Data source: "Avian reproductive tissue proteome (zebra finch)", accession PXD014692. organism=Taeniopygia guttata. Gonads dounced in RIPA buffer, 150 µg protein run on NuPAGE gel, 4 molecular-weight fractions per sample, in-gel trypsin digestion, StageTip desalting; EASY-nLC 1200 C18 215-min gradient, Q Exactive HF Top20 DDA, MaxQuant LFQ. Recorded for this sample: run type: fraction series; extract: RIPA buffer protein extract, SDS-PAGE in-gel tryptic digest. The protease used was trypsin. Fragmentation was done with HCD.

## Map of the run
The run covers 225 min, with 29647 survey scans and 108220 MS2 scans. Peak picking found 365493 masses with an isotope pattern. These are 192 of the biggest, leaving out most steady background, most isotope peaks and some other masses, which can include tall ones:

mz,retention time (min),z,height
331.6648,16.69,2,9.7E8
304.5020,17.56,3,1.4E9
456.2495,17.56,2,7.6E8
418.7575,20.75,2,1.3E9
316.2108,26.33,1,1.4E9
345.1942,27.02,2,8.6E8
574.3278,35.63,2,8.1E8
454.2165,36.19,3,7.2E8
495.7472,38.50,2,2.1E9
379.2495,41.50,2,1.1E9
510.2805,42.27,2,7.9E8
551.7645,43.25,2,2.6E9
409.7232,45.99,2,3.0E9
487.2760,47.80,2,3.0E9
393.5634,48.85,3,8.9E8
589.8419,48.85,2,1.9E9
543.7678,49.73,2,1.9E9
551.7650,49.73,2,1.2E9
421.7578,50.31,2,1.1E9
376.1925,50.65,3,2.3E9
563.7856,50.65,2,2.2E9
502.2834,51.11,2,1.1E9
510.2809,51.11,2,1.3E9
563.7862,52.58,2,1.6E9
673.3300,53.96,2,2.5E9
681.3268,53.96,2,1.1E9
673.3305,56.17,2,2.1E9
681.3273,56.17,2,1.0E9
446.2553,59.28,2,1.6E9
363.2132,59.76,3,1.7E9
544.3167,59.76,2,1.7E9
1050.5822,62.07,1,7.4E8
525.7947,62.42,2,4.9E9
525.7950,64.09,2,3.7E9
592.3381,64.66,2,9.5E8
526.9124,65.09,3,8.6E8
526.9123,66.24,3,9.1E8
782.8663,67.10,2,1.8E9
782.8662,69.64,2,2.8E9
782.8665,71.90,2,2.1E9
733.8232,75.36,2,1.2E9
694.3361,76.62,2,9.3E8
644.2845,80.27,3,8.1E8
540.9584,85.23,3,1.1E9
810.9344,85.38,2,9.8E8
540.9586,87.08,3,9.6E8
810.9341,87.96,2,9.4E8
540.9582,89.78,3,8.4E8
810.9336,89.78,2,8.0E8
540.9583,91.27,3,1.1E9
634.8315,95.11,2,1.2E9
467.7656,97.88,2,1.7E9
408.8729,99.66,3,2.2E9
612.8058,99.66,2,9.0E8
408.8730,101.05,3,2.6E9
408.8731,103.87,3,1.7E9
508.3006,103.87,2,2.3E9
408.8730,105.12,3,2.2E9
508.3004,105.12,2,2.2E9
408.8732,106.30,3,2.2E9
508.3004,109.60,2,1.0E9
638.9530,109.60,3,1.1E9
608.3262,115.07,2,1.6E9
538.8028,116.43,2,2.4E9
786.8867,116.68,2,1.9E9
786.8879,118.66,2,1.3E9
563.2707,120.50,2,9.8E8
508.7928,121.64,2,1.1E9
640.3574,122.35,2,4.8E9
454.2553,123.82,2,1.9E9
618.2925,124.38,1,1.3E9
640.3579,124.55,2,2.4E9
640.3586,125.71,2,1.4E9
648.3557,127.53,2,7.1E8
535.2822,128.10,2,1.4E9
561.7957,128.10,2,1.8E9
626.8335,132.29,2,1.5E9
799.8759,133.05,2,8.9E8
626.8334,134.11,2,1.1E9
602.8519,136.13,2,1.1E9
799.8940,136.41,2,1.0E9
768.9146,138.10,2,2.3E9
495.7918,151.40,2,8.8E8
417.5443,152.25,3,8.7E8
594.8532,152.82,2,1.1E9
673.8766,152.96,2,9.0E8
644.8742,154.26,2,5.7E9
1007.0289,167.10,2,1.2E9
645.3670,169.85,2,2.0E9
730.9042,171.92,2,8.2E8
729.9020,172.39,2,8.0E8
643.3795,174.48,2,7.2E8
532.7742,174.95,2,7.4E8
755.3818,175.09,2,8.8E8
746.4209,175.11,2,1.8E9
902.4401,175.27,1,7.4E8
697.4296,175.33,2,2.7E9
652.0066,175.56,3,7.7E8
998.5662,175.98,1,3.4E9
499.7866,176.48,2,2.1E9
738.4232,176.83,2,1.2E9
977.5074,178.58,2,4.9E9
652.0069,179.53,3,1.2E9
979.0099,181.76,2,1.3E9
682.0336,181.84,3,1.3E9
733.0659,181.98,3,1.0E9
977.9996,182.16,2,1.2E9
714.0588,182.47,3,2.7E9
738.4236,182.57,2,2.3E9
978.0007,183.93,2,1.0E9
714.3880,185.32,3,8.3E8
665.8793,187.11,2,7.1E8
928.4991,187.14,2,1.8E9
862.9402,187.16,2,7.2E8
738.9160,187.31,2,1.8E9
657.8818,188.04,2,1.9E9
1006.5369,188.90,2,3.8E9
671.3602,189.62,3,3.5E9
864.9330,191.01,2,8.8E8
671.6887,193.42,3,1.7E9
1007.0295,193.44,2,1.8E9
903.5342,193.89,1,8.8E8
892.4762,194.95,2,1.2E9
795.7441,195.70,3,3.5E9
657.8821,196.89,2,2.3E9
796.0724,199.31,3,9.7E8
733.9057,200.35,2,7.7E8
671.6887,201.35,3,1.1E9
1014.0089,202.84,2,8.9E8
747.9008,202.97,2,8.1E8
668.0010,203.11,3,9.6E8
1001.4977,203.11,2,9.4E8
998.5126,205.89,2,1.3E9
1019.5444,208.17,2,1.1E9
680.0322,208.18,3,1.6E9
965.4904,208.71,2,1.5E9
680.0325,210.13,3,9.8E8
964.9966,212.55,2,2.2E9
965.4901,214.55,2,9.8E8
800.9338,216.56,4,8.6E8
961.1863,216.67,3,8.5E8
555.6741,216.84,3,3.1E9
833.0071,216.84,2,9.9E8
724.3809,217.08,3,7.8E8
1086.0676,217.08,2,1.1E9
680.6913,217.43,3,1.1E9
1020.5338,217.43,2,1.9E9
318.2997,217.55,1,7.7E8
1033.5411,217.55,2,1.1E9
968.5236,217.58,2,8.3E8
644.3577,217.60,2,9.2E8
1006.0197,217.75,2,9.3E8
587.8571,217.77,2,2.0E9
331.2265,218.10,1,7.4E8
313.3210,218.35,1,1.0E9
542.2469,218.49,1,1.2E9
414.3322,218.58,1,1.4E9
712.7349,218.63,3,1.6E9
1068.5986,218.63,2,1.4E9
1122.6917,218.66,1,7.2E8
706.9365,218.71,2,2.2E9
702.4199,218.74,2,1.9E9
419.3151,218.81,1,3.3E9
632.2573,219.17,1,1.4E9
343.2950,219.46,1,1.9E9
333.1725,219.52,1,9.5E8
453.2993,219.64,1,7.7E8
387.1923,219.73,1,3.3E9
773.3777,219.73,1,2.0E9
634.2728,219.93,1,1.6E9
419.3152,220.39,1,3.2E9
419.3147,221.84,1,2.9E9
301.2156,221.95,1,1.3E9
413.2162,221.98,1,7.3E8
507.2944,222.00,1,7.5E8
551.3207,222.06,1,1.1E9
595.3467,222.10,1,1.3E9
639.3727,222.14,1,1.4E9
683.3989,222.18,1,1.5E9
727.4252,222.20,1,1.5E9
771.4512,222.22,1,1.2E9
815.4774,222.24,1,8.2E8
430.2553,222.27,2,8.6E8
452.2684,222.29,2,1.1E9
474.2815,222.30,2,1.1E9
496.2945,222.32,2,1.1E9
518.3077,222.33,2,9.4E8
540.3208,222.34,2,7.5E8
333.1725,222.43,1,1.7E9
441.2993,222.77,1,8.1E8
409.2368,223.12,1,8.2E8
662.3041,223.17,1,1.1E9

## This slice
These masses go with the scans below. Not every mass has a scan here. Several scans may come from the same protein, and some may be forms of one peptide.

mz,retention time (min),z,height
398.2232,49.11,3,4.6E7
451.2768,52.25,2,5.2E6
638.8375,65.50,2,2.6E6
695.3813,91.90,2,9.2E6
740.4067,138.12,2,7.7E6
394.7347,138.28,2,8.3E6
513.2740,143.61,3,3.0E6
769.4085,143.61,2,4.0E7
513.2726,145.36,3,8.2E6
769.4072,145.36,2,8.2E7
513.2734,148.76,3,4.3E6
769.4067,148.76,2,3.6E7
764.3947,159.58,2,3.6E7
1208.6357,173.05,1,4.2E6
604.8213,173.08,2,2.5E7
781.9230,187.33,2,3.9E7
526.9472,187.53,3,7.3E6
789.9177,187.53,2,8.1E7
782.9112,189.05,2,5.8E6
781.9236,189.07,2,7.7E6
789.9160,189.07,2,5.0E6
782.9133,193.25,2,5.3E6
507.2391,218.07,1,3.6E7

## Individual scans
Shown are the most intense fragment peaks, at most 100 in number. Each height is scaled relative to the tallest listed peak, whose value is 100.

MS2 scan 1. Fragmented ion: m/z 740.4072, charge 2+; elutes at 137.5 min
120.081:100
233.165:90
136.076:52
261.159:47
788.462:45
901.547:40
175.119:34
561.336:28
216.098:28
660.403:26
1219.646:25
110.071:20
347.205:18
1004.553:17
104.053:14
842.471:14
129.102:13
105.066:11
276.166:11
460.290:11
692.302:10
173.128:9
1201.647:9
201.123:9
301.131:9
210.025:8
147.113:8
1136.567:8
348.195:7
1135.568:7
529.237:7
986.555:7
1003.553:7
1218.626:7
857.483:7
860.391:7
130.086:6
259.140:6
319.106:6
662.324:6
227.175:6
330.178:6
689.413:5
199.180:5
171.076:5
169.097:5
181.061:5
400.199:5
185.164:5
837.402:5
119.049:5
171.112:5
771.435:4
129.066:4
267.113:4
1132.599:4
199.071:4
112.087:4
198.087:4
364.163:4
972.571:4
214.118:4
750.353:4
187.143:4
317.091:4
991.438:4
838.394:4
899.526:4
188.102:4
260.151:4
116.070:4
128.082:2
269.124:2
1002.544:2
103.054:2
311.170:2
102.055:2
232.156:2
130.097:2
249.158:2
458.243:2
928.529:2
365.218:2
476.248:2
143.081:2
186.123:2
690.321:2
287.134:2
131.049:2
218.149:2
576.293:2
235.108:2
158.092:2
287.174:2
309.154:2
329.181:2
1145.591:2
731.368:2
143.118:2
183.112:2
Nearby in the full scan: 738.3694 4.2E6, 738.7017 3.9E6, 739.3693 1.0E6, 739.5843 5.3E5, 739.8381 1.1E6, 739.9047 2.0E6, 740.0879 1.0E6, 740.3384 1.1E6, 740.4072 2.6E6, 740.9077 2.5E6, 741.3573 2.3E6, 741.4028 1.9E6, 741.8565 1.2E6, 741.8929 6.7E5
Assignment: FLSQCLQVTLATR
Confidence: 0.99
Lower-ranked matches: none
Ions assigned: 120.081 (immonium F) | 233.165 (a2) | 261.159 (b2) | 788.462 (y7) | 901.547 (y8) | 175.119 (y1) | 561.336 (y5) | 216.098 (internal SQ) | 660.403 (y6) | 1219.646 (y11) | 347.205 (y3) | 1004.553 (y9) | 276.166 (y2) | 460.290 (y4) | 173.128 (internal LS-CO) | 1201.647 (y11-H2O) | 201.123 (internal LS) | 348.195 (b3) | 986.555 (y9-H2O) | 259.140 (y2-NH3) | 319.106 (internal SQC) | 330.178 (b3-H2O) | 771.435 (y7-NH3) | 1132.599 (y10) | 112.087 (immonium R-NH3) | 198.087 (internal SQ-H2O) | 188.102 (internal SQ-CO) | 311.170 (internal LSQ-H2O) | 458.243 (b4-H2O) | 476.248 (b4) | 158.092 (y1-NH3) | 329.181 (internal LSQ) | 183.112 (internal LS-H2O)

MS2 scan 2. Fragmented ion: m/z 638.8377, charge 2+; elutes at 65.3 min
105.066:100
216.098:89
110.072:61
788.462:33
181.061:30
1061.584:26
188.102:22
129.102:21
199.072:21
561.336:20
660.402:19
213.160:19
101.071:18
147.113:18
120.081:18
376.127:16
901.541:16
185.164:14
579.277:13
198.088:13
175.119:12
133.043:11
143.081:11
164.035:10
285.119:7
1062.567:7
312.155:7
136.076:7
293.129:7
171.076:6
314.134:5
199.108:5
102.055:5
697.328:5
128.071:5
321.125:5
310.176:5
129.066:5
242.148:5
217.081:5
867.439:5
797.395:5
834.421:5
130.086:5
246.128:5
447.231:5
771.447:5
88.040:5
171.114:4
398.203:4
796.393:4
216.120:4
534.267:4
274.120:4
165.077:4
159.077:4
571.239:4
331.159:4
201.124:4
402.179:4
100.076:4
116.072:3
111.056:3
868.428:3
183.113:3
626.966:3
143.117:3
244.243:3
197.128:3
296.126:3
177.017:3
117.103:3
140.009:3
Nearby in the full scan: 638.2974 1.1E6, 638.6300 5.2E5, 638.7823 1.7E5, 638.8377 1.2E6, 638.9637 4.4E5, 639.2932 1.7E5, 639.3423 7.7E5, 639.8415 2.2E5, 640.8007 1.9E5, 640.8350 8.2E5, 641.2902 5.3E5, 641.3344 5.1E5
Against scan 1, this peptide measures about 203.14 Da lighter. Shared peaks include that scan's y1, y5, y6, y7 and y8.
Assignment: SQC[Carbamidomethyl]LQVTLATR
Confidence: 0.99
Lower-ranked matches: none
Ions assigned: 216.098 (b2) | 788.462 (y7) | 1061.584 (y9) | 188.102 (a2) | 199.072 (b2-NH3) | 561.336 (y5) | 660.402 (y6) | 101.071 (immonium Q) | 376.127 (b3) | 901.541 (y8) | 198.088 (b2-H2O) | 175.119 (y1) | 133.043 (immonium C(cam)) | 771.447 (y7-NH3) | 402.179 (internal QC[Carbamidomethyl]L)

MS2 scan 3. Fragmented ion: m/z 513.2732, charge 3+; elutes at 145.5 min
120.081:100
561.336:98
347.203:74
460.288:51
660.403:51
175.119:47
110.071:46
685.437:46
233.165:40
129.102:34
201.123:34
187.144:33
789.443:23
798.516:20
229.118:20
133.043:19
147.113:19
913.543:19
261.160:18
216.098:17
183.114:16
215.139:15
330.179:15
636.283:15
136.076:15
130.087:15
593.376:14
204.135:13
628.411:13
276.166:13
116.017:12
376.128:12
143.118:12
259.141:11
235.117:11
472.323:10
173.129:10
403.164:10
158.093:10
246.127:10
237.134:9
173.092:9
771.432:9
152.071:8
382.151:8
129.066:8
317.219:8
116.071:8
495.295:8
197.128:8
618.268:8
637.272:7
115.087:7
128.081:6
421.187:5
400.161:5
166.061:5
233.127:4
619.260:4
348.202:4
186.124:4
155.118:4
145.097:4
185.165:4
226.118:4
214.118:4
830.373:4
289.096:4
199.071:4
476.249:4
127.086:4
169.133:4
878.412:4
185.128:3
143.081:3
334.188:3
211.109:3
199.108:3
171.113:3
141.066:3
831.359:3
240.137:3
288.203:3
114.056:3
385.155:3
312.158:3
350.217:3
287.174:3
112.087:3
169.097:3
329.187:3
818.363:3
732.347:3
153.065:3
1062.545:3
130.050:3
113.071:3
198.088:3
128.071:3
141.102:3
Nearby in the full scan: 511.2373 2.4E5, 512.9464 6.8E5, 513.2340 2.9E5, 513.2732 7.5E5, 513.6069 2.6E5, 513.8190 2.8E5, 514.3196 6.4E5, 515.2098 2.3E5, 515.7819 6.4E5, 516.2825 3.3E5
Relative to scan 1, this peptide measures about 58.00 Da heavier. The peaks in common include scan 1's b2, b4, y1, y2, y3, y4, y5 and y6.
Assignment: FLSQC[Carbamidomethyl]LQ[Deamidated]VTLATR
Confidence: 0.99
Lower-ranked matches: none
Ions assigned: 120.081 (immonium F) | 561.336 (y5) | 347.203 (y3) | 460.288 (y4) | 660.403 (y6) | 175.119 (y1) | 233.165 (a2) | 201.123 (internal LS) | 187.144 (internal TL-CO) | 789.443 (y7) | 229.118 (internal Q[Deamidated]V) | 133.043 (immonium C(cam)) | 261.160 (b2) | 216.098 (internal SQ) | 183.114 (internal LS-H2O) | 215.139 (internal TL) | 330.179 (b3-H2O) | 636.283 (b5) | 276.166 (y2) | 376.128 (internal SQC[Carbamidomethyl]) | 259.141 (y2-NH3) | 173.129 (internal LS-CO) | 403.164 (internal C[Carbamidomethyl]LQ[Deamidated]) | 158.093 (y1-NH3) | 173.092 (internal AT) | 771.432 (y7-H2O) | 197.128 (internal TL-H2O) | 618.268 (b5-H2O) | 619.260 (b5-NH3) | 145.097 (internal AT-CO) | 289.096 (internal QC[Carbamidomethyl]) | 476.249 (b4) | 878.412 (b7) | 185.128 (internal LA) | 112.087 (immonium R-NH3) | 198.088 (internal SQ-H2O)

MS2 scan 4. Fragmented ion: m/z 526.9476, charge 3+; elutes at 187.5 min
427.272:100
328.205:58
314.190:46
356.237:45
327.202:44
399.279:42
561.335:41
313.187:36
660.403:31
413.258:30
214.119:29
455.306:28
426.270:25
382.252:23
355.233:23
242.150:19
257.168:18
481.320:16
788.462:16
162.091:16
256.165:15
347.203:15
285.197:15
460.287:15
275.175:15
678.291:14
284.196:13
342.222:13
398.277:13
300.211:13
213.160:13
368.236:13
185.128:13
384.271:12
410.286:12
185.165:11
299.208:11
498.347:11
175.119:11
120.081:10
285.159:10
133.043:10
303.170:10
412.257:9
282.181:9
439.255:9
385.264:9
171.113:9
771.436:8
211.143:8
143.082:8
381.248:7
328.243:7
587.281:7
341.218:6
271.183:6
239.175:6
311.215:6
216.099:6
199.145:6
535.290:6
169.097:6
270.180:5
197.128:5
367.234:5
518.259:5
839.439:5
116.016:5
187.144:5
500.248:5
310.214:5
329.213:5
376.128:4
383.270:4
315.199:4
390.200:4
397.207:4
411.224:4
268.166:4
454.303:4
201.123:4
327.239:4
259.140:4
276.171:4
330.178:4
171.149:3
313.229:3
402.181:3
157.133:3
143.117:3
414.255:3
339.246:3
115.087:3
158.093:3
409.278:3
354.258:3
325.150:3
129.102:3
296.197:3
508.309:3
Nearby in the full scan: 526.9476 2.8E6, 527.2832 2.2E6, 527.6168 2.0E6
Against scan 1, the neutral mass is about 99.02 Da heavier. Shared peaks include that scan's y1, y3, y4, y5, y6 and y7.
Assignment: [Acetyl]-FLSQC[Carbamidomethyl]LQVTLATR
Confidence: 0.85
Lower-ranked matches: another sequence or form (0.15)
Ions assigned: 561.335 (y5) | 660.403 (y6) | 788.462 (y7) | 162.091 (a1) | 347.203 (y3) | 460.287 (y4) | 275.175 (a2) | 678.291 (b5) | 175.119 (y1) | 120.081 (immonium F) | 285.159 (b2-H2O) | 133.043 (immonium C(cam)) | 303.170 (b2) | 771.436 (y7-NH3) | 518.259 (b4) | 500.248 (b4-H2O) | 390.200 (b3) | 259.140 (y2-NH3) | 330.178 (y3-NH3) | 158.093 (y1-NH3)

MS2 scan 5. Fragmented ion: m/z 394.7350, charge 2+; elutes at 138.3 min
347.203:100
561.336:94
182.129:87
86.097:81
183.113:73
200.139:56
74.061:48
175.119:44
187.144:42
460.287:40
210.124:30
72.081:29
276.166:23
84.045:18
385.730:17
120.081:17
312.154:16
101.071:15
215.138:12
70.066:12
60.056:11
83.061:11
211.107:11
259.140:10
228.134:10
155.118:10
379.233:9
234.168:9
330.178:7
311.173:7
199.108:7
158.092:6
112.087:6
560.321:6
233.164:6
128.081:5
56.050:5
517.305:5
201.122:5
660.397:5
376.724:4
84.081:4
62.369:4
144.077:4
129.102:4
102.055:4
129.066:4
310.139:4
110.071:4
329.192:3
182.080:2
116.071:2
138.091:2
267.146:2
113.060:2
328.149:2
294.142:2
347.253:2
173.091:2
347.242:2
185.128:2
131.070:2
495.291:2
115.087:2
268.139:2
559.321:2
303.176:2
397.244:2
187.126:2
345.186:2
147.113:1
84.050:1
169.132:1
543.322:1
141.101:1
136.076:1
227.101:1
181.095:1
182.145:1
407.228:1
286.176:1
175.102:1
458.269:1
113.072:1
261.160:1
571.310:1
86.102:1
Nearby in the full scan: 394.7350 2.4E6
Against scan 2, the neutral mass is about 488.21 Da lighter. The peaks in common include scan 2's y1, y5 and y6.
Assignment: QVTLATR
Confidence: 0.99
Lower-ranked matches: none
Ions assigned: 347.203 (y3) | 561.336 (y5) | 86.097 (immonium L/I) | 183.113 (internal VT-H2O) | 200.139 (a2) | 74.061 (immonium T) | 175.119 (y1) | 187.144 (internal TL-CO) | 460.287 (y4) | 210.124 (b2-H2O) | 72.081 (immonium V) | 276.166 (y2) | 84.045 (immonium Q-NH3) | 385.730 (parent-H2O++) | 312.154 (b3-NH3) | 101.071 (a1) | 215.138 (internal TL) | 211.107 (b2-NH3) | 259.140 (y2-NH3) | 228.134 (b2) | 330.178 (y3-NH3) | 311.173 (b3-H2O) | 158.092 (y1-NH3) | 112.087 (immonium R-NH3) | 201.122 (internal VT) | 660.397 (y6) | 329.192 (y3-H2O) | 173.091 (internal AT) | 185.128 (internal LA) | 495.291 (b5-H2O) | 543.322 (y5-H2O) | 286.176 (internal TLA)

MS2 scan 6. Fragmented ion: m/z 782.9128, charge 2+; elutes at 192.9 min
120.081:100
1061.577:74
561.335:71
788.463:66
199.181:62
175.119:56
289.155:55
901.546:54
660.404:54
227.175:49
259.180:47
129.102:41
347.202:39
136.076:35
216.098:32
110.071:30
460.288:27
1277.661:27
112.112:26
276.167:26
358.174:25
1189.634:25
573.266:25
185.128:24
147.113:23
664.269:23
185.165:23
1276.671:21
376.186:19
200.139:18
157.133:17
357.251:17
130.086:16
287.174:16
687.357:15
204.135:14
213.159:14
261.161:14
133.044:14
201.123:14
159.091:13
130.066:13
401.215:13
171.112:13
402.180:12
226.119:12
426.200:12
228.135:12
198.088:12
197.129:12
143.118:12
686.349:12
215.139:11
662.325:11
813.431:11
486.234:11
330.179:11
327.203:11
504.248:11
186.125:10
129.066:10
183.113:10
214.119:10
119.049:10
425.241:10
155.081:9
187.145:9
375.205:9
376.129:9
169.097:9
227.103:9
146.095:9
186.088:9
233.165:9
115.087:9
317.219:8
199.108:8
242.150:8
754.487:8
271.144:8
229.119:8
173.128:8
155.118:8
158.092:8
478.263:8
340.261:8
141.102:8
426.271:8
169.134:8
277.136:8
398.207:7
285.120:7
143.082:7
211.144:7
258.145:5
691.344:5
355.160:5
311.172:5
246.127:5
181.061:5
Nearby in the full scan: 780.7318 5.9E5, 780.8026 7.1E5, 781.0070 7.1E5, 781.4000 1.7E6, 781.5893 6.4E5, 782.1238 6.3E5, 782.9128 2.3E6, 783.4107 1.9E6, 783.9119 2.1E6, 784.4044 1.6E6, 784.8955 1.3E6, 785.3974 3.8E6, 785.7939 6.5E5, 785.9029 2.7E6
Relative to scan 1, this peptide measures about 85.01 Da heavier. Shared peaks include that scan's y1, y2, y3, y4, y5, y6, y7 and y8.
Assignment: [Formyl]-FLSQC[Carbamidomethyl]LQVTLATR
Confidence: 0.75
Lower-ranked matches: another sequence or form (0.25)
Ions assigned: 120.081 (immonium F) | 1061.577 (y9) | 561.335 (y5) | 788.463 (y7) | 175.119 (y1) | 289.155 (b2) | 901.546 (y8) | 660.404 (y6) | 347.202 (y3) | 216.098 (internal SQ) | 460.288 (y4) | 276.167 (y2) | 358.174 (b3-H2O) | 1189.634 (y10) | 185.128 (internal LA) | 664.269 (b5) | 1276.671 (y11) | 376.186 (b3) | 200.139 (internal QV-CO) | 157.133 (internal LA-CO) | 261.161 (a2) | 133.044 (immonium C(cam)) | 201.123 (internal LS) | 402.180 (internal QC[Carbamidomethyl]L) | 228.135 (internal QV) | 198.088 (internal SQ-H2O) | 197.129 (internal TL-H2O) | 215.139 (internal TL) | 486.234 (b4-H2O) | 330.179 (y3-NH3) | 504.248 (b4) | 183.113 (internal LS-H2O) | 187.145 (internal TL-CO) | 376.129 (internal SQC[Carbamidomethyl]) | 242.150 (internal LQ) | 271.144 (b2-H2O) | 173.128 (internal LS-CO) | 158.092 (y1-NH3)

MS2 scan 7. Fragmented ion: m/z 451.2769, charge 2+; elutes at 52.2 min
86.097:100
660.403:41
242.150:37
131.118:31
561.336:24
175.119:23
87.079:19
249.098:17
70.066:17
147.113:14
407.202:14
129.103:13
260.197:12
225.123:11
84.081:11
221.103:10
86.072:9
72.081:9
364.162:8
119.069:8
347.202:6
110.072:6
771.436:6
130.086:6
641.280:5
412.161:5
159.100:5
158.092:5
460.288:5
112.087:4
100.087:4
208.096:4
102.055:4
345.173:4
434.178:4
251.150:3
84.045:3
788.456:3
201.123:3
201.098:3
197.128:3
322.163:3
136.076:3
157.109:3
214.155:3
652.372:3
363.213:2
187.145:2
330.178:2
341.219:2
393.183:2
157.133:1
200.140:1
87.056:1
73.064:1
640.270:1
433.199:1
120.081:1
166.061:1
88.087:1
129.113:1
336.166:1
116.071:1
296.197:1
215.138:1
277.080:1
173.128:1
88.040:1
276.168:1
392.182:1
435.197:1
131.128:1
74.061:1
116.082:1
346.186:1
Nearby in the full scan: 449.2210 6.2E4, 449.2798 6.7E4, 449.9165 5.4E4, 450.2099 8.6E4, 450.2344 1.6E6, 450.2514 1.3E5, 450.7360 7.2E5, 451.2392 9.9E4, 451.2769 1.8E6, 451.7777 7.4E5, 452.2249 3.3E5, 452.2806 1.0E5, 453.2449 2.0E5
Compared with scan 5, the neutral mass is about 113.08 Da heavier. Shared peaks include that scan's y1, y2, y3, y4, y5 and y6. Shifted by that mass: scan 5's b2 to 341.219 (b3 here).
Assignment: LQVTLATR
Confidence: 0.99
Lower-ranked matches: none
Ions assigned: 86.097 (immonium L/I) | 660.403 (y6) | 242.150 (b2) | 561.336 (y5) | 175.119 (y1) | 225.123 (b2-NH3) | 72.081 (immonium V) | 347.202 (y3) | 771.436 (y7-NH3) | 158.092 (y1-NH3) | 460.288 (y4) | 112.087 (immonium R-NH3) | 84.045 (immonium Q-NH3) | 788.456 (y7) | 201.123 (internal VT) | 197.128 (internal TL-H2O) | 157.109 (y1-H2O) | 214.155 (a2) | 187.145 (internal TL-CO) | 330.178 (y3-NH3) | 341.219 (b3) | 129.113 (immonium R) | 215.138 (internal TL) | 173.128 (internal VT-CO) | 276.168 (y2) | 74.061 (immonium T)

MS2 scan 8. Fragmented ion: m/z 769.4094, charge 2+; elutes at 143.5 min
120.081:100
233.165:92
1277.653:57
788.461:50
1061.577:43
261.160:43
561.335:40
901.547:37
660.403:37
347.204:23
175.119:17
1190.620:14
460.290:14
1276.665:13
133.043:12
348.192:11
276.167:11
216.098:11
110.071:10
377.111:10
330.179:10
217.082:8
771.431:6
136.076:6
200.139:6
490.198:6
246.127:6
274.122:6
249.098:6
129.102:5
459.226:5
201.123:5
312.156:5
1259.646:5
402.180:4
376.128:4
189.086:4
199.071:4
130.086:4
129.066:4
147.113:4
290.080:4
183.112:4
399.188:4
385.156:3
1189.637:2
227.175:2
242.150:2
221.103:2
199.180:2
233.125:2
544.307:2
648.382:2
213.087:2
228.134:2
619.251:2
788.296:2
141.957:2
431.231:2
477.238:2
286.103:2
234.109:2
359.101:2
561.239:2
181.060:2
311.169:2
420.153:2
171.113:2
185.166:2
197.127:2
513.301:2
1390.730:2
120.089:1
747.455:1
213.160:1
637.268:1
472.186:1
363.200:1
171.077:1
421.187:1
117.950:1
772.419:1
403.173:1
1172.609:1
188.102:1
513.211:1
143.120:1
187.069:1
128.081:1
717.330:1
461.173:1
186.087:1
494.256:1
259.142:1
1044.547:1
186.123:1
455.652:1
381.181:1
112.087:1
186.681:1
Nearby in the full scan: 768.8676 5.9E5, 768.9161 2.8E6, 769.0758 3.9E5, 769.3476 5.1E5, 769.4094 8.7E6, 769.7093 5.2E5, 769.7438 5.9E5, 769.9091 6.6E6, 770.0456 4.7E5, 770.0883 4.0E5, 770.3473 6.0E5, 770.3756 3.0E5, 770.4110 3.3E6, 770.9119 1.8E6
Same neutral mass as scan 3, in a different charge state, but 2 min earlier. A modification may sit on another residue here, which would move the fragments between the two sites. Recurring here: scan 3's b2, y1, y2, y3, y4, y5 and y6.
Assignment: FLSQ[Deamidated]C[Carbamidomethyl]LQVTLATR
Confidence: 0.99
Lower-ranked matches: none
Ions assigned: 120.081 (immonium F) | 233.165 (a2) | 1277.653 (y11) | 788.461 (y7) | 1061.577 (y9) | 261.160 (b2) | 561.335 (y5) | 901.547 (y8) | 660.403 (y6) | 347.204 (y3) | 175.119 (y1) | 1190.620 (y10) | 460.290 (y4) | 133.043 (immonium C(cam)) | 348.192 (b3) | 276.167 (y2) | 377.111 (internal SQ[Deamidated]C[Carbamidomethyl]) | 330.179 (b3-H2O) | 217.082 (internal SQ[Deamidated]) | 771.431 (y7-NH3) | 200.139 (internal QV-CO) | 490.198 (internal LSQ[Deamidated]C[Carbamidomethyl]) | 246.127 (internal C[Carbamidomethyl]L-CO) | 274.122 (internal C[Carbamidomethyl]L) | 459.226 (b4-H2O) | 201.123 (internal LS) | 1259.646 (y11-H2O) | 402.180 (internal C[Carbamidomethyl]LQ) | 189.086 (internal SQ[Deamidated]-CO) | 199.071 (internal SQ[Deamidated]-H2O) | 290.080 (internal Q[Deamidated]C[Carbamidomethyl]) | 183.112 (internal LS-H2O) | 242.150 (internal LQ) | 544.307 (y5-NH3) | 228.134 (internal QV) | 619.251 (b5-H2O) | 477.238 (b4) | 359.101 (internal SQ[Deamidated]C[Carbamidomethyl]-H2O) | 1390.730 (y12) | 637.268 (b5) | 1172.609 (y10-H2O) | 259.142 (y2-NH3) | 1044.547 (y9-NH3) | 112.087 (immonium R-NH3)

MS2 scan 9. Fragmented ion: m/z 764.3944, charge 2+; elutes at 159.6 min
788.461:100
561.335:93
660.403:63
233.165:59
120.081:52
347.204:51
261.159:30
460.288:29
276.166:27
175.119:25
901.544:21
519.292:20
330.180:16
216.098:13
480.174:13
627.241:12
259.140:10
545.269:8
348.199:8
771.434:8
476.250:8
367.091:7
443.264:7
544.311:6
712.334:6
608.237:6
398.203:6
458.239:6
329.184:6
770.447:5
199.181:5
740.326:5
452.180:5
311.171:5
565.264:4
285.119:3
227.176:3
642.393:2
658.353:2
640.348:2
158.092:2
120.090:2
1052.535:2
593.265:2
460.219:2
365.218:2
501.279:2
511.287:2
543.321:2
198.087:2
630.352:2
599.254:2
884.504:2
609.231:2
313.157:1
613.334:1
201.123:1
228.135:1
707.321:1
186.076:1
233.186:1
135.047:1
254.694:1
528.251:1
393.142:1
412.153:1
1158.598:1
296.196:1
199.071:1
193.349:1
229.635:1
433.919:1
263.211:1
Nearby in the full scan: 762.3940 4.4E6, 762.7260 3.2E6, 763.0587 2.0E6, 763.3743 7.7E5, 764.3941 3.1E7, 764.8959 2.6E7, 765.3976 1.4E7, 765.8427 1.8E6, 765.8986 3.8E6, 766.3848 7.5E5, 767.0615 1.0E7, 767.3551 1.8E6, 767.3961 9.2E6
Relative to scan 1, the neutral mass is about 47.97 Da heavier. The peaks in common include scan 1's y1, y2, y3, y4, y5, y6, y7 and y8. Shifted by that mass: that scan's y9 to 1052.535.
Assignment: FLSQC[Trioxidation]LQVTLATR
Confidence: 0.90
Lower-ranked matches: none
Ions assigned: 788.461 (y7) | 561.335 (y5) | 660.403 (y6) | 233.165 (a2) | 120.081 (immonium F) | 347.204 (y3) | 261.159 (b2) | 460.288 (y4) | 276.166 (y2) | 175.119 (y1) | 901.544 (y8) | 330.180 (b3-H2O) | 216.098 (internal SQ) | 480.174 (internal LSQC[Trioxidation]) | 627.241 (b5) | 259.140 (y2-NH3) | 771.434 (y7-NH3) | 476.250 (b4) | 367.091 (internal SQC[Trioxidation]) | 443.264 (y4-NH3) | 544.311 (y5-NH3) | 712.334 (a6) | 458.239 (b4-H2O) | 329.184 (internal LSQ) | 770.447 (y7-H2O) | 740.326 (b6) | 311.171 (internal LSQ-H2O) | 642.393 (y6-H2O) | 158.092 (y1-NH3) | 1052.535 (y9) | 543.321 (y5-H2O) | 198.087 (internal SQ-H2O) | 609.231 (b5-H2O) | 201.123 (internal LS) | 228.135 (internal QV) | 393.142 (internal QC[Trioxidation]L)

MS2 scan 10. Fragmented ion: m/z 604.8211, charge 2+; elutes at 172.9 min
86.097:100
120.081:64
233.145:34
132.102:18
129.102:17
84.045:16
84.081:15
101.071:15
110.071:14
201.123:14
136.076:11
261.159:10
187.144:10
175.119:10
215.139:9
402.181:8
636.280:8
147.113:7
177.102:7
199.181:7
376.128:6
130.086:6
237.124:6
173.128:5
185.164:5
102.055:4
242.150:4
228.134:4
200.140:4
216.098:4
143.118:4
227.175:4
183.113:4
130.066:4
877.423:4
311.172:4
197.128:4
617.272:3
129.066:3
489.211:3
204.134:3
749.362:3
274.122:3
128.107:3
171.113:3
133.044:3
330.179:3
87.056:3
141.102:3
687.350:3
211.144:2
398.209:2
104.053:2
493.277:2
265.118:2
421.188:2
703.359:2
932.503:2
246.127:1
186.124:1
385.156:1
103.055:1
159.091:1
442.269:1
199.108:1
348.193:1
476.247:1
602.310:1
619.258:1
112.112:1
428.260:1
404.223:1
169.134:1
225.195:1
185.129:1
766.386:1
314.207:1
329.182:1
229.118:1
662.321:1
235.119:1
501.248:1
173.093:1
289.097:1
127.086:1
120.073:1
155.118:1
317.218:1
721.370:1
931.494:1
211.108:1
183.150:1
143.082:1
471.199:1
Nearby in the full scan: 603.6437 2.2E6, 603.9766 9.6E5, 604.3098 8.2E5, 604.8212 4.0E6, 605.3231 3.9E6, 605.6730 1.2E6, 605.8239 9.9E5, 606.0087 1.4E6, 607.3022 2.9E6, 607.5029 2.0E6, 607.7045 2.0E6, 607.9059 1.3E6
Against scan 1, this peptide measures about 271.17 Da lighter. The peaks in common include scan 1's b2, b3 and b4.
Assignment: FLSQC[Carbamidomethyl]LQVTL
Confidence: 0.99
Lower-ranked matches: none
Ions assigned: 86.097 (immonium L/I) | 120.081 (immonium F) | 233.145 (y2) | 132.102 (y1) | 84.045 (immonium Q-NH3) | 101.071 (immonium Q) | 201.123 (internal LS) | 261.159 (b2) | 215.139 (y2-H2O) | 402.181 (internal QC[Carbamidomethyl]L) | 636.280 (b5) | 376.128 (internal SQC[Carbamidomethyl]) | 173.128 (internal LS-CO) | 242.150 (internal LQ) | 228.134 (internal QV) | 200.140 (internal QV-CO) | 216.098 (internal SQ) | 183.113 (internal LS-H2O) | 877.423 (b7) | 311.172 (internal LSQ-H2O) | 489.211 (internal LSQC[Carbamidomethyl]) | 749.362 (b6) | 274.122 (internal C[Carbamidomethyl]L) | 133.044 (immonium C(cam)) | 330.179 (b3-H2O) | 246.127 (internal C[Carbamidomethyl]L-CO) | 442.269 (y4-H2O) | 348.193 (b3) | 476.247 (b4) | 619.258 (b5-NH3) | 314.207 (y3-H2O) | 329.182 (internal LSQ) | 501.248 (internal C[Carbamidomethyl]LQV) | 289.097 (internal QC[Carbamidomethyl]) | 721.370 (a6)

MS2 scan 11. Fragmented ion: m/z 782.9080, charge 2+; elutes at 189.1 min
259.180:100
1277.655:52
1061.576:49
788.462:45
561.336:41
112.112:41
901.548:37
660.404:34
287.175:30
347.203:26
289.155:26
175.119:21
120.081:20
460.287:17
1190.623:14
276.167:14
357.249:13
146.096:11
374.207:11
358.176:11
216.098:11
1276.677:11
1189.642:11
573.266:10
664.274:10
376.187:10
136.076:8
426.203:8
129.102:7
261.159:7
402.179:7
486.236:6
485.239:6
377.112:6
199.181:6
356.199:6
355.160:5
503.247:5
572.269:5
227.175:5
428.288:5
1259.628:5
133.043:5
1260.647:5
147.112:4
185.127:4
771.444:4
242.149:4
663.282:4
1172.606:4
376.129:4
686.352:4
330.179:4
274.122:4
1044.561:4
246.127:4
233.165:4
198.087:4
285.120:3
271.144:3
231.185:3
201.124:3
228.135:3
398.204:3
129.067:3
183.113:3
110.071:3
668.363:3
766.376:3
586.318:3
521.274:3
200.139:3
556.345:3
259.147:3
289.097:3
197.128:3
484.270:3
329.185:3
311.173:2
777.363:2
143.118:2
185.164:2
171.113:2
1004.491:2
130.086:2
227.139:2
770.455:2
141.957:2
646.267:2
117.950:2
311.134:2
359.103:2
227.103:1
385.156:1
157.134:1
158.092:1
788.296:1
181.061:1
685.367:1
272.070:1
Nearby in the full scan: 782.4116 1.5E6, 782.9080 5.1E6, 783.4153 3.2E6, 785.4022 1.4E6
Compared with scan 1, the neutral mass is about 85.00 Da heavier. Recurring here: that scan's y1, y2, y3, y4, y5, y6, y7 and y8.
Assignment: [Formyl]-FLSQC[Carbamidomethyl]LQVTLATR
Confidence: 0.85
Lower-ranked matches: another sequence or form (0.15)
Ions assigned: 1061.576 (y9) | 788.462 (y7) | 561.336 (y5) | 901.548 (y8) | 660.404 (y6) | 347.203 (y3) | 289.155 (b2) | 175.119 (y1) | 120.081 (immonium F) | 460.287 (y4) | 276.167 (y2) | 358.176 (b3-H2O) | 216.098 (internal SQ) | 1276.677 (y11) | 1189.642 (y10) | 664.274 (b5) | 376.187 (b3) | 261.159 (a2) | 402.179 (internal QC[Carbamidomethyl]L) | 486.236 (b4-H2O) | 133.043 (immonium C(cam)) | 185.127 (internal LA) | 242.149 (internal LQ) | 1172.606 (y10-NH3) | 376.129 (internal SQC[Carbamidomethyl]) | 330.179 (y3-NH3) | 274.122 (internal C[Carbamidomethyl]L) | 246.127 (internal C[Carbamidomethyl]L-CO) | 198.087 (internal SQ-H2O) | 271.144 (b2-H2O) | 201.124 (internal LS) | 228.135 (internal QV) | 183.113 (internal LS-H2O) | 586.318 (y10-H2O++) | 200.139 (internal QV-CO) | 289.097 (internal QC[Carbamidomethyl]) | 329.185 (internal LSQ) | 311.173 (internal LSQ-H2O) | 777.363 (b6) | 1004.491 (b8) | 770.455 (y7-H2O) | 646.267 (b5-H2O) | 157.134 (internal LA-CO) | 158.092 (y1-NH3)

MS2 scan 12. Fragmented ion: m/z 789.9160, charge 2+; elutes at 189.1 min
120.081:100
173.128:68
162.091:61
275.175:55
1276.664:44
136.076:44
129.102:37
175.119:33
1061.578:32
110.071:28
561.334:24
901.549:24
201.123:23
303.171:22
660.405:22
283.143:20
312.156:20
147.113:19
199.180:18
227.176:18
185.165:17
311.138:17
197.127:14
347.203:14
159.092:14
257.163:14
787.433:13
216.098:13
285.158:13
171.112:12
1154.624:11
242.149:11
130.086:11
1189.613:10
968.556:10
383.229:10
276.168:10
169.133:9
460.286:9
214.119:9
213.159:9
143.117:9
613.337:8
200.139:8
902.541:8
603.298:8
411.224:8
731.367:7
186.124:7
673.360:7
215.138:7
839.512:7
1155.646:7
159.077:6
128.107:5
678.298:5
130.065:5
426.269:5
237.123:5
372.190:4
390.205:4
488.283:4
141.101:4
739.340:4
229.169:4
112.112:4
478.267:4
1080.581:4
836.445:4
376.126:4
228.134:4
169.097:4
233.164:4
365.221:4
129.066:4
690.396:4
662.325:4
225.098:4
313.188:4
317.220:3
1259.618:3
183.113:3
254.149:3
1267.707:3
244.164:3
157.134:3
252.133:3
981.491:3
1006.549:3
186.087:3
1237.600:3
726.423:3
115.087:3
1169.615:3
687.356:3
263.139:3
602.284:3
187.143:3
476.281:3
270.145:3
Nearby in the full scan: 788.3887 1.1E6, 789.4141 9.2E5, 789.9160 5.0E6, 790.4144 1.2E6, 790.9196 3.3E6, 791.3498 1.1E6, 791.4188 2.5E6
Same neutral mass as scan 4, at another charge, but 2 min later. The peaks in common include that scan's b2, b3, b5, y1, y3, y4, y5 and y6.
Assignment: [Acetyl]-FLSQC[Carbamidomethyl]LQVTLATR
Confidence: 0.80
Lower-ranked matches: another sequence or form (0.20)
Ions assigned: 120.081 (immonium F) | 162.091 (a1) | 275.175 (a2) | 1276.664 (y11) | 175.119 (y1) | 1061.578 (y9) | 561.334 (y5) | 901.549 (y8) | 303.171 (b2) | 660.405 (y6) | 347.203 (y3) | 285.158 (b2-H2O) | 1189.613 (y10) | 276.168 (y2) | 460.286 (y4) | 678.298 (b5) | 372.190 (b3-H2O) | 390.205 (b3) | 376.126 (internal SQC[Carbamidomethyl]) | 1259.618 (y11-NH3)

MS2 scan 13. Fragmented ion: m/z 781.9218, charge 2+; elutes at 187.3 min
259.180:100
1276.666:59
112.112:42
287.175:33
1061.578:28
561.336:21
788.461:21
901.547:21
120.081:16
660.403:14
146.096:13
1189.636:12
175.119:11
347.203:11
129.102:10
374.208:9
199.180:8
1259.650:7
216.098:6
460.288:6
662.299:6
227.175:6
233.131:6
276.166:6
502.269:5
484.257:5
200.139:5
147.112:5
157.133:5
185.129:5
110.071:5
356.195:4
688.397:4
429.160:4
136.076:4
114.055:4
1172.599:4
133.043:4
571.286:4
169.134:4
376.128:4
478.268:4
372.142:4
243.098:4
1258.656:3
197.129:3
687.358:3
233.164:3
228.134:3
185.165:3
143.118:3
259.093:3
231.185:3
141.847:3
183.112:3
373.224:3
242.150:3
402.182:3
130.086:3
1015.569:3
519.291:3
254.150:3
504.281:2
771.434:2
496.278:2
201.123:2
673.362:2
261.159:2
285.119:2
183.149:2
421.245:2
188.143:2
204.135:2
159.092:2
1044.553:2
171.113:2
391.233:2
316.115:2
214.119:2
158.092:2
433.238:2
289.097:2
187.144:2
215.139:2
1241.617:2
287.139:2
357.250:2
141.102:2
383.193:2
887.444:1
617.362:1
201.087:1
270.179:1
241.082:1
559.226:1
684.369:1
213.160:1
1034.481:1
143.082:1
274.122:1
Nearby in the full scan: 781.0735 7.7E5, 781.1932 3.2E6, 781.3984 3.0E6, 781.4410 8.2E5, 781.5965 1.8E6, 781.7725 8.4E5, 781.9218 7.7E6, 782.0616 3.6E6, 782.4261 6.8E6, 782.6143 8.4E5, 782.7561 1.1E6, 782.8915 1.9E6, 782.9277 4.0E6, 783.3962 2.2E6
Against scan 1, this peptide measures about 83.03 Da heavier. Shared peaks include scan 1's y1, y2, y3, y4, y5, y6, y7 and y8.
Assignment: [Delta:H(2)C(2)]-FLSQC[Carbamidomethyl]LQVTLATR
Confidence: 0.75
Lower-ranked matches: another sequence or form (0.25)
Ions assigned: 259.180 (a2) | 1276.666 (y11) | 287.175 (b2) | 1061.578 (y9) | 561.336 (y5) | 788.461 (y7) | 901.547 (y8) | 120.081 (immonium F) | 660.403 (y6) | 146.096 (a1) | 1189.636 (y10) | 175.119 (y1) | 347.203 (y3) | 374.208 (b3) | 1259.650 (y11-NH3) | 216.098 (internal SQ) | 460.288 (y4) | 662.299 (b5) | 276.166 (y2) | 502.269 (b4) | 484.257 (b4-H2O) | 200.139 (internal QV-CO) | 157.133 (internal LA-CO) | 185.129 (internal LA) | 356.195 (b3-H2O) | 133.043 (immonium C(cam)) | 376.128 (internal SQC[Carbamidomethyl]) | 1258.656 (y11-H2O) | 197.129 (internal TL-H2O) | 228.134 (internal QV) | 183.112 (internal LS-H2O) | 242.150 (internal LQ) | 402.182 (internal QC[Carbamidomethyl]L) | 771.434 (y7-NH3) | 201.123 (internal LS) | 1044.553 (y9-NH3) | 158.092 (y1-NH3) | 289.097 (internal QC[Carbamidomethyl]) | 187.144 (internal TL-CO) | 215.139 (internal TL) | 274.122 (internal C[Carbamidomethyl]L)

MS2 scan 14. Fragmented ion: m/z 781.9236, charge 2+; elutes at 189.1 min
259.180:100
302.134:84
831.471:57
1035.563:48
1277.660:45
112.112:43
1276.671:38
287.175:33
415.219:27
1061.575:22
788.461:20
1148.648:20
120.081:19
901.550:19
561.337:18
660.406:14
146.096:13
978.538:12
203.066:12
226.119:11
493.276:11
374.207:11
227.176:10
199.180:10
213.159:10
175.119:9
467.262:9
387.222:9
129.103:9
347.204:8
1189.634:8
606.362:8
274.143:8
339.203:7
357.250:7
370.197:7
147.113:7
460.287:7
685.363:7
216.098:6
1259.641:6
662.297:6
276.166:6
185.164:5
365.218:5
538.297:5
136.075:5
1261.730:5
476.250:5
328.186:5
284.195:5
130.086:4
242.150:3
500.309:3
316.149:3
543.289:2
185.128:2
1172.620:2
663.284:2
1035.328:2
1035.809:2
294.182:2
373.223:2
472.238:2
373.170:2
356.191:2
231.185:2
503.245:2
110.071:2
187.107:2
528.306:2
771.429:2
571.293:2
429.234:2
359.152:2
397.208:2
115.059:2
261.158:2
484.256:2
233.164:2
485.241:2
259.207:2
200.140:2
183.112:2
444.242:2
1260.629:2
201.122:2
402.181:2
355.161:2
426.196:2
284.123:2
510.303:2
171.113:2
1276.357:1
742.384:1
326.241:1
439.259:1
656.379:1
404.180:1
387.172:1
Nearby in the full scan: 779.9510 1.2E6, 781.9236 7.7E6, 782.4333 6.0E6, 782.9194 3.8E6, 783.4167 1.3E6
Relative to scan 1, this peptide measures about 83.03 Da heavier. The peaks in common include that scan's y1, y2, y3, y4, y5, y6, y7 and y8.
Assignment: [Delta:H(2)C(2)]-FLSQC[Carbamidomethyl]LQVTLATR
Confidence: 0.80
Lower-ranked matches: another sequence or form (0.20)
Ions assigned: 259.180 (a2) | 1276.671 (y11) | 287.175 (b2) | 1061.575 (y9) | 788.461 (y7) | 120.081 (immonium F) | 901.550 (y8) | 561.337 (y5) | 660.406 (y6) | 146.096 (a1) | 374.207 (b3) | 175.119 (y1) | 387.222 (internal TLAT) | 347.204 (y3) | 1189.634 (y10) | 460.287 (y4) | 1259.641 (y11-NH3) | 662.297 (b5) | 276.166 (y2) | 771.429 (y7-NH3) | 484.256 (b4-H2O) | 485.241 (b4-NH3) | 402.181 (internal QC[Carbamidomethyl]L)

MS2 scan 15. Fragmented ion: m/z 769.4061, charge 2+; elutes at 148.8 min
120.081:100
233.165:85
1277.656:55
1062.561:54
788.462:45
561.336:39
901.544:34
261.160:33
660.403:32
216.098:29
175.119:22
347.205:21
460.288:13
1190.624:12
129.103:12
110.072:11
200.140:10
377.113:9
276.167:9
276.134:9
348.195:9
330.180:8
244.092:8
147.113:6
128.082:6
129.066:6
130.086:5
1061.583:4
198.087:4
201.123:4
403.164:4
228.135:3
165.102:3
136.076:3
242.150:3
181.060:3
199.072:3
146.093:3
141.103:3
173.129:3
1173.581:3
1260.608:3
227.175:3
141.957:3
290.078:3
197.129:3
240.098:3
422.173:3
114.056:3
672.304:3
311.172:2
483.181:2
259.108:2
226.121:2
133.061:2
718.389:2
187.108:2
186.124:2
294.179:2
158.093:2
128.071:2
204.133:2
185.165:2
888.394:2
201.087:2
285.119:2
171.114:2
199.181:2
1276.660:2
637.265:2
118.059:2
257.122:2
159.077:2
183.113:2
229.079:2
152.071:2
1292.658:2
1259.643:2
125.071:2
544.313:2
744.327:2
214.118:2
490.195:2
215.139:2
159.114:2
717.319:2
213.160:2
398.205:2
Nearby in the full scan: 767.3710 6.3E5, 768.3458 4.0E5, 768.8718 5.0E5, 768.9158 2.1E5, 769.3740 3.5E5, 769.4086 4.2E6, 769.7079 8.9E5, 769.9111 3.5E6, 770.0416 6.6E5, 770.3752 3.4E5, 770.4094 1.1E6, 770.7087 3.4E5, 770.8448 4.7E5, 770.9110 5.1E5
Same neutral mass as scan 3, in a different charge state, but 3 min later. A modification may sit on another residue here, which would move the fragments between the two sites. Shared peaks include that scan's b2, y1, y2, y3, y4, y5 and y6.
Assignment: FLSQ[Deamidated]C[Carbamidomethyl]LQVTLATR
Confidence: 0.99
Lower-ranked matches: none
Ions assigned: 120.081 (immonium F) | 233.165 (a2) | 1277.656 (y11) | 788.462 (y7) | 561.336 (y5) | 901.544 (y8) | 261.160 (b2) | 660.403 (y6) | 175.119 (y1) | 347.205 (y3) | 460.288 (y4) | 1190.624 (y10) | 200.140 (internal QV-CO) | 377.113 (internal SQ[Deamidated]C[Carbamidomethyl]) | 276.167 (y2) | 348.195 (b3) | 330.180 (b3-H2O) | 1061.583 (y9) | 201.123 (internal LS) | 403.164 (internal Q[Deamidated]C[Carbamidomethyl]L) | 228.135 (internal QV) | 242.150 (internal LQ) | 173.129 (internal LS-CO) | 290.078 (internal Q[Deamidated]C[Carbamidomethyl]) | 197.129 (internal TL-H2O) | 158.093 (y1-NH3) | 637.265 (b5) | 183.113 (internal LS-H2O) | 1259.643 (y11-H2O) | 544.313 (y5-NH3) | 490.195 (internal LSQ[Deamidated]C[Carbamidomethyl]) | 215.139 (internal TL)

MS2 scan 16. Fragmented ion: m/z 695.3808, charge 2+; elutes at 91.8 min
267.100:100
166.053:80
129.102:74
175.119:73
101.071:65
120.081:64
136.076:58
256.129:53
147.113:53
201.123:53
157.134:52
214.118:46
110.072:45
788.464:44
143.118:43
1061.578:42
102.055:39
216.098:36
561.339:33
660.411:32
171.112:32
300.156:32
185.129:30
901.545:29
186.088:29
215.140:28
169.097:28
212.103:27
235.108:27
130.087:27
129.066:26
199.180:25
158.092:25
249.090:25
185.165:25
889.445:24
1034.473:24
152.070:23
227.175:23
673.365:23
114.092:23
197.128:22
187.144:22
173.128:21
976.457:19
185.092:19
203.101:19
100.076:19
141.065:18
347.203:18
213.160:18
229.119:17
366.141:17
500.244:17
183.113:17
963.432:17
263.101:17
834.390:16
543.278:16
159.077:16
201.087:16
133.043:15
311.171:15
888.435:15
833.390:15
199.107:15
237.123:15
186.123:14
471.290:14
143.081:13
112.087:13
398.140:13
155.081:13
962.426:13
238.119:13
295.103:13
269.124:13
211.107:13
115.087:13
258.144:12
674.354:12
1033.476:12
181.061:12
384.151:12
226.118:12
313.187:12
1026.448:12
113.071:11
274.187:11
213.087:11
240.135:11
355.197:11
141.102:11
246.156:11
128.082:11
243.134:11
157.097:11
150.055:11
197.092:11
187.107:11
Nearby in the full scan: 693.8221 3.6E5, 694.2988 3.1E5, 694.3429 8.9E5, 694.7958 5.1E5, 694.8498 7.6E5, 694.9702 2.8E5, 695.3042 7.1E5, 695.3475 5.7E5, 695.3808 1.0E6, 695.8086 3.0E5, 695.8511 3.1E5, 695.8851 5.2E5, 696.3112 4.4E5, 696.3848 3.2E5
Compared with scan 1, the neutral mass is about 90.05 Da lighter. The peaks in common include that scan's y1, y3, y5, y6, y7 and y8.
Assignment: LSQC[Carbamidomethyl]LQVTLATR
Confidence: 0.99
Lower-ranked matches: none
Ions assigned: 175.119 (y1) | 101.071 (immonium Q) | 201.123 (b2) | 788.464 (y7) | 1061.578 (y9) | 561.339 (y5) | 660.411 (y6) | 901.545 (y8) | 158.092 (y1-NH3) | 173.128 (a2) | 347.203 (y3) | 183.113 (b2-H2O) | 133.043 (immonium C(cam)) | 311.171 (b3-H2O) | 112.087 (immonium R-NH3)

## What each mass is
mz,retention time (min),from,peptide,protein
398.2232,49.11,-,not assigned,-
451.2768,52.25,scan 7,LQVTLATR,HBAD (or a close relative)
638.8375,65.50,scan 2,SQC[Carbamidomethyl]LQVTLATR,HBAD (or a close relative)
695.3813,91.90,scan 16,LSQC[Carbamidomethyl]LQVTLATR,HBAD (or a close relative)
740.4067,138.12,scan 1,FLSQCLQVTLATR,HBAD (or a close relative)
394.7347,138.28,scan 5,QVTLATR,HBAD (or a close relative)
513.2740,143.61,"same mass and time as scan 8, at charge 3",FLSQ[Deamidated]C[Carbamidomethyl]LQVTLATR,HBAD (or a close relative)
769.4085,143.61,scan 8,FLSQ[Deamidated]C[Carbamidomethyl]LQVTLATR,HBAD (or a close relative)
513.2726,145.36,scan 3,FLSQC[Carbamidomethyl]LQ[Deamidated]VTLATR,HBAD (or a close relative)
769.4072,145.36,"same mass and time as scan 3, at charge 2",FLSQC[Carbamidomethyl]LQ[Deamidated]VTLATR,HBAD (or a close relative)
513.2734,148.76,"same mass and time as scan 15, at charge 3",FLSQ[Deamidated]C[Carbamidomethyl]LQVTLATR,HBAD (or a close relative)
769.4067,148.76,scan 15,FLSQ[Deamidated]C[Carbamidomethyl]LQVTLATR,HBAD (or a close relative)
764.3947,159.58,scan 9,FLSQC[Trioxidation]LQVTLATR,HBAD (or a close relative)
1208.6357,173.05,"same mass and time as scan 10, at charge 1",FLSQC[Carbamidomethyl]LQVTL,HBAD (or a close relative)
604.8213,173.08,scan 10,FLSQC[Carbamidomethyl]LQVTL,HBAD (or a close relative)
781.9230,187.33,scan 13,[Delta:H(2)C(2)]-FLSQC[Carbamidomethyl]LQVTLATR (uncertain),"HBAD (or a close relative), if the peptide is right"
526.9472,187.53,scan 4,[Acetyl]-FLSQC[Carbamidomethyl]LQVTLATR,HBAD (or a close relative)
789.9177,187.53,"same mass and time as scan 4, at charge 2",[Acetyl]-FLSQC[Carbamidomethyl]LQVTLATR,HBAD (or a close relative)
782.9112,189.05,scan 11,[Formyl]-FLSQC[Carbamidomethyl]LQVTLATR,HBAD (or a close relative)
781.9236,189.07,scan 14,[Delta:H(2)C(2)]-FLSQC[Carbamidomethyl]LQVTLATR (uncertain),"HBAD (or a close relative), if the peptide is right"
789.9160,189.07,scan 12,[Acetyl]-FLSQC[Carbamidomethyl]LQVTLATR (uncertain),"HBAD (or a close relative), if the peptide is right"
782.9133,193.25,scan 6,[Formyl]-FLSQC[Carbamidomethyl]LQVTLATR (uncertain),"HBAD (or a close relative), if the peptide is right"
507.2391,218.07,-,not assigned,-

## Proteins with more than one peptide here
- Scans 1, 2, 3, 4, 5, 7, 8, 9, 10, 11, 15 and 16: 6 peptides of Hemoglobin alpha, subunit D (HBAD, B5FXM1). These scans cover residues 100-112 of its 141 residues. Scans 6, 12, 13 and 14 may belong here too.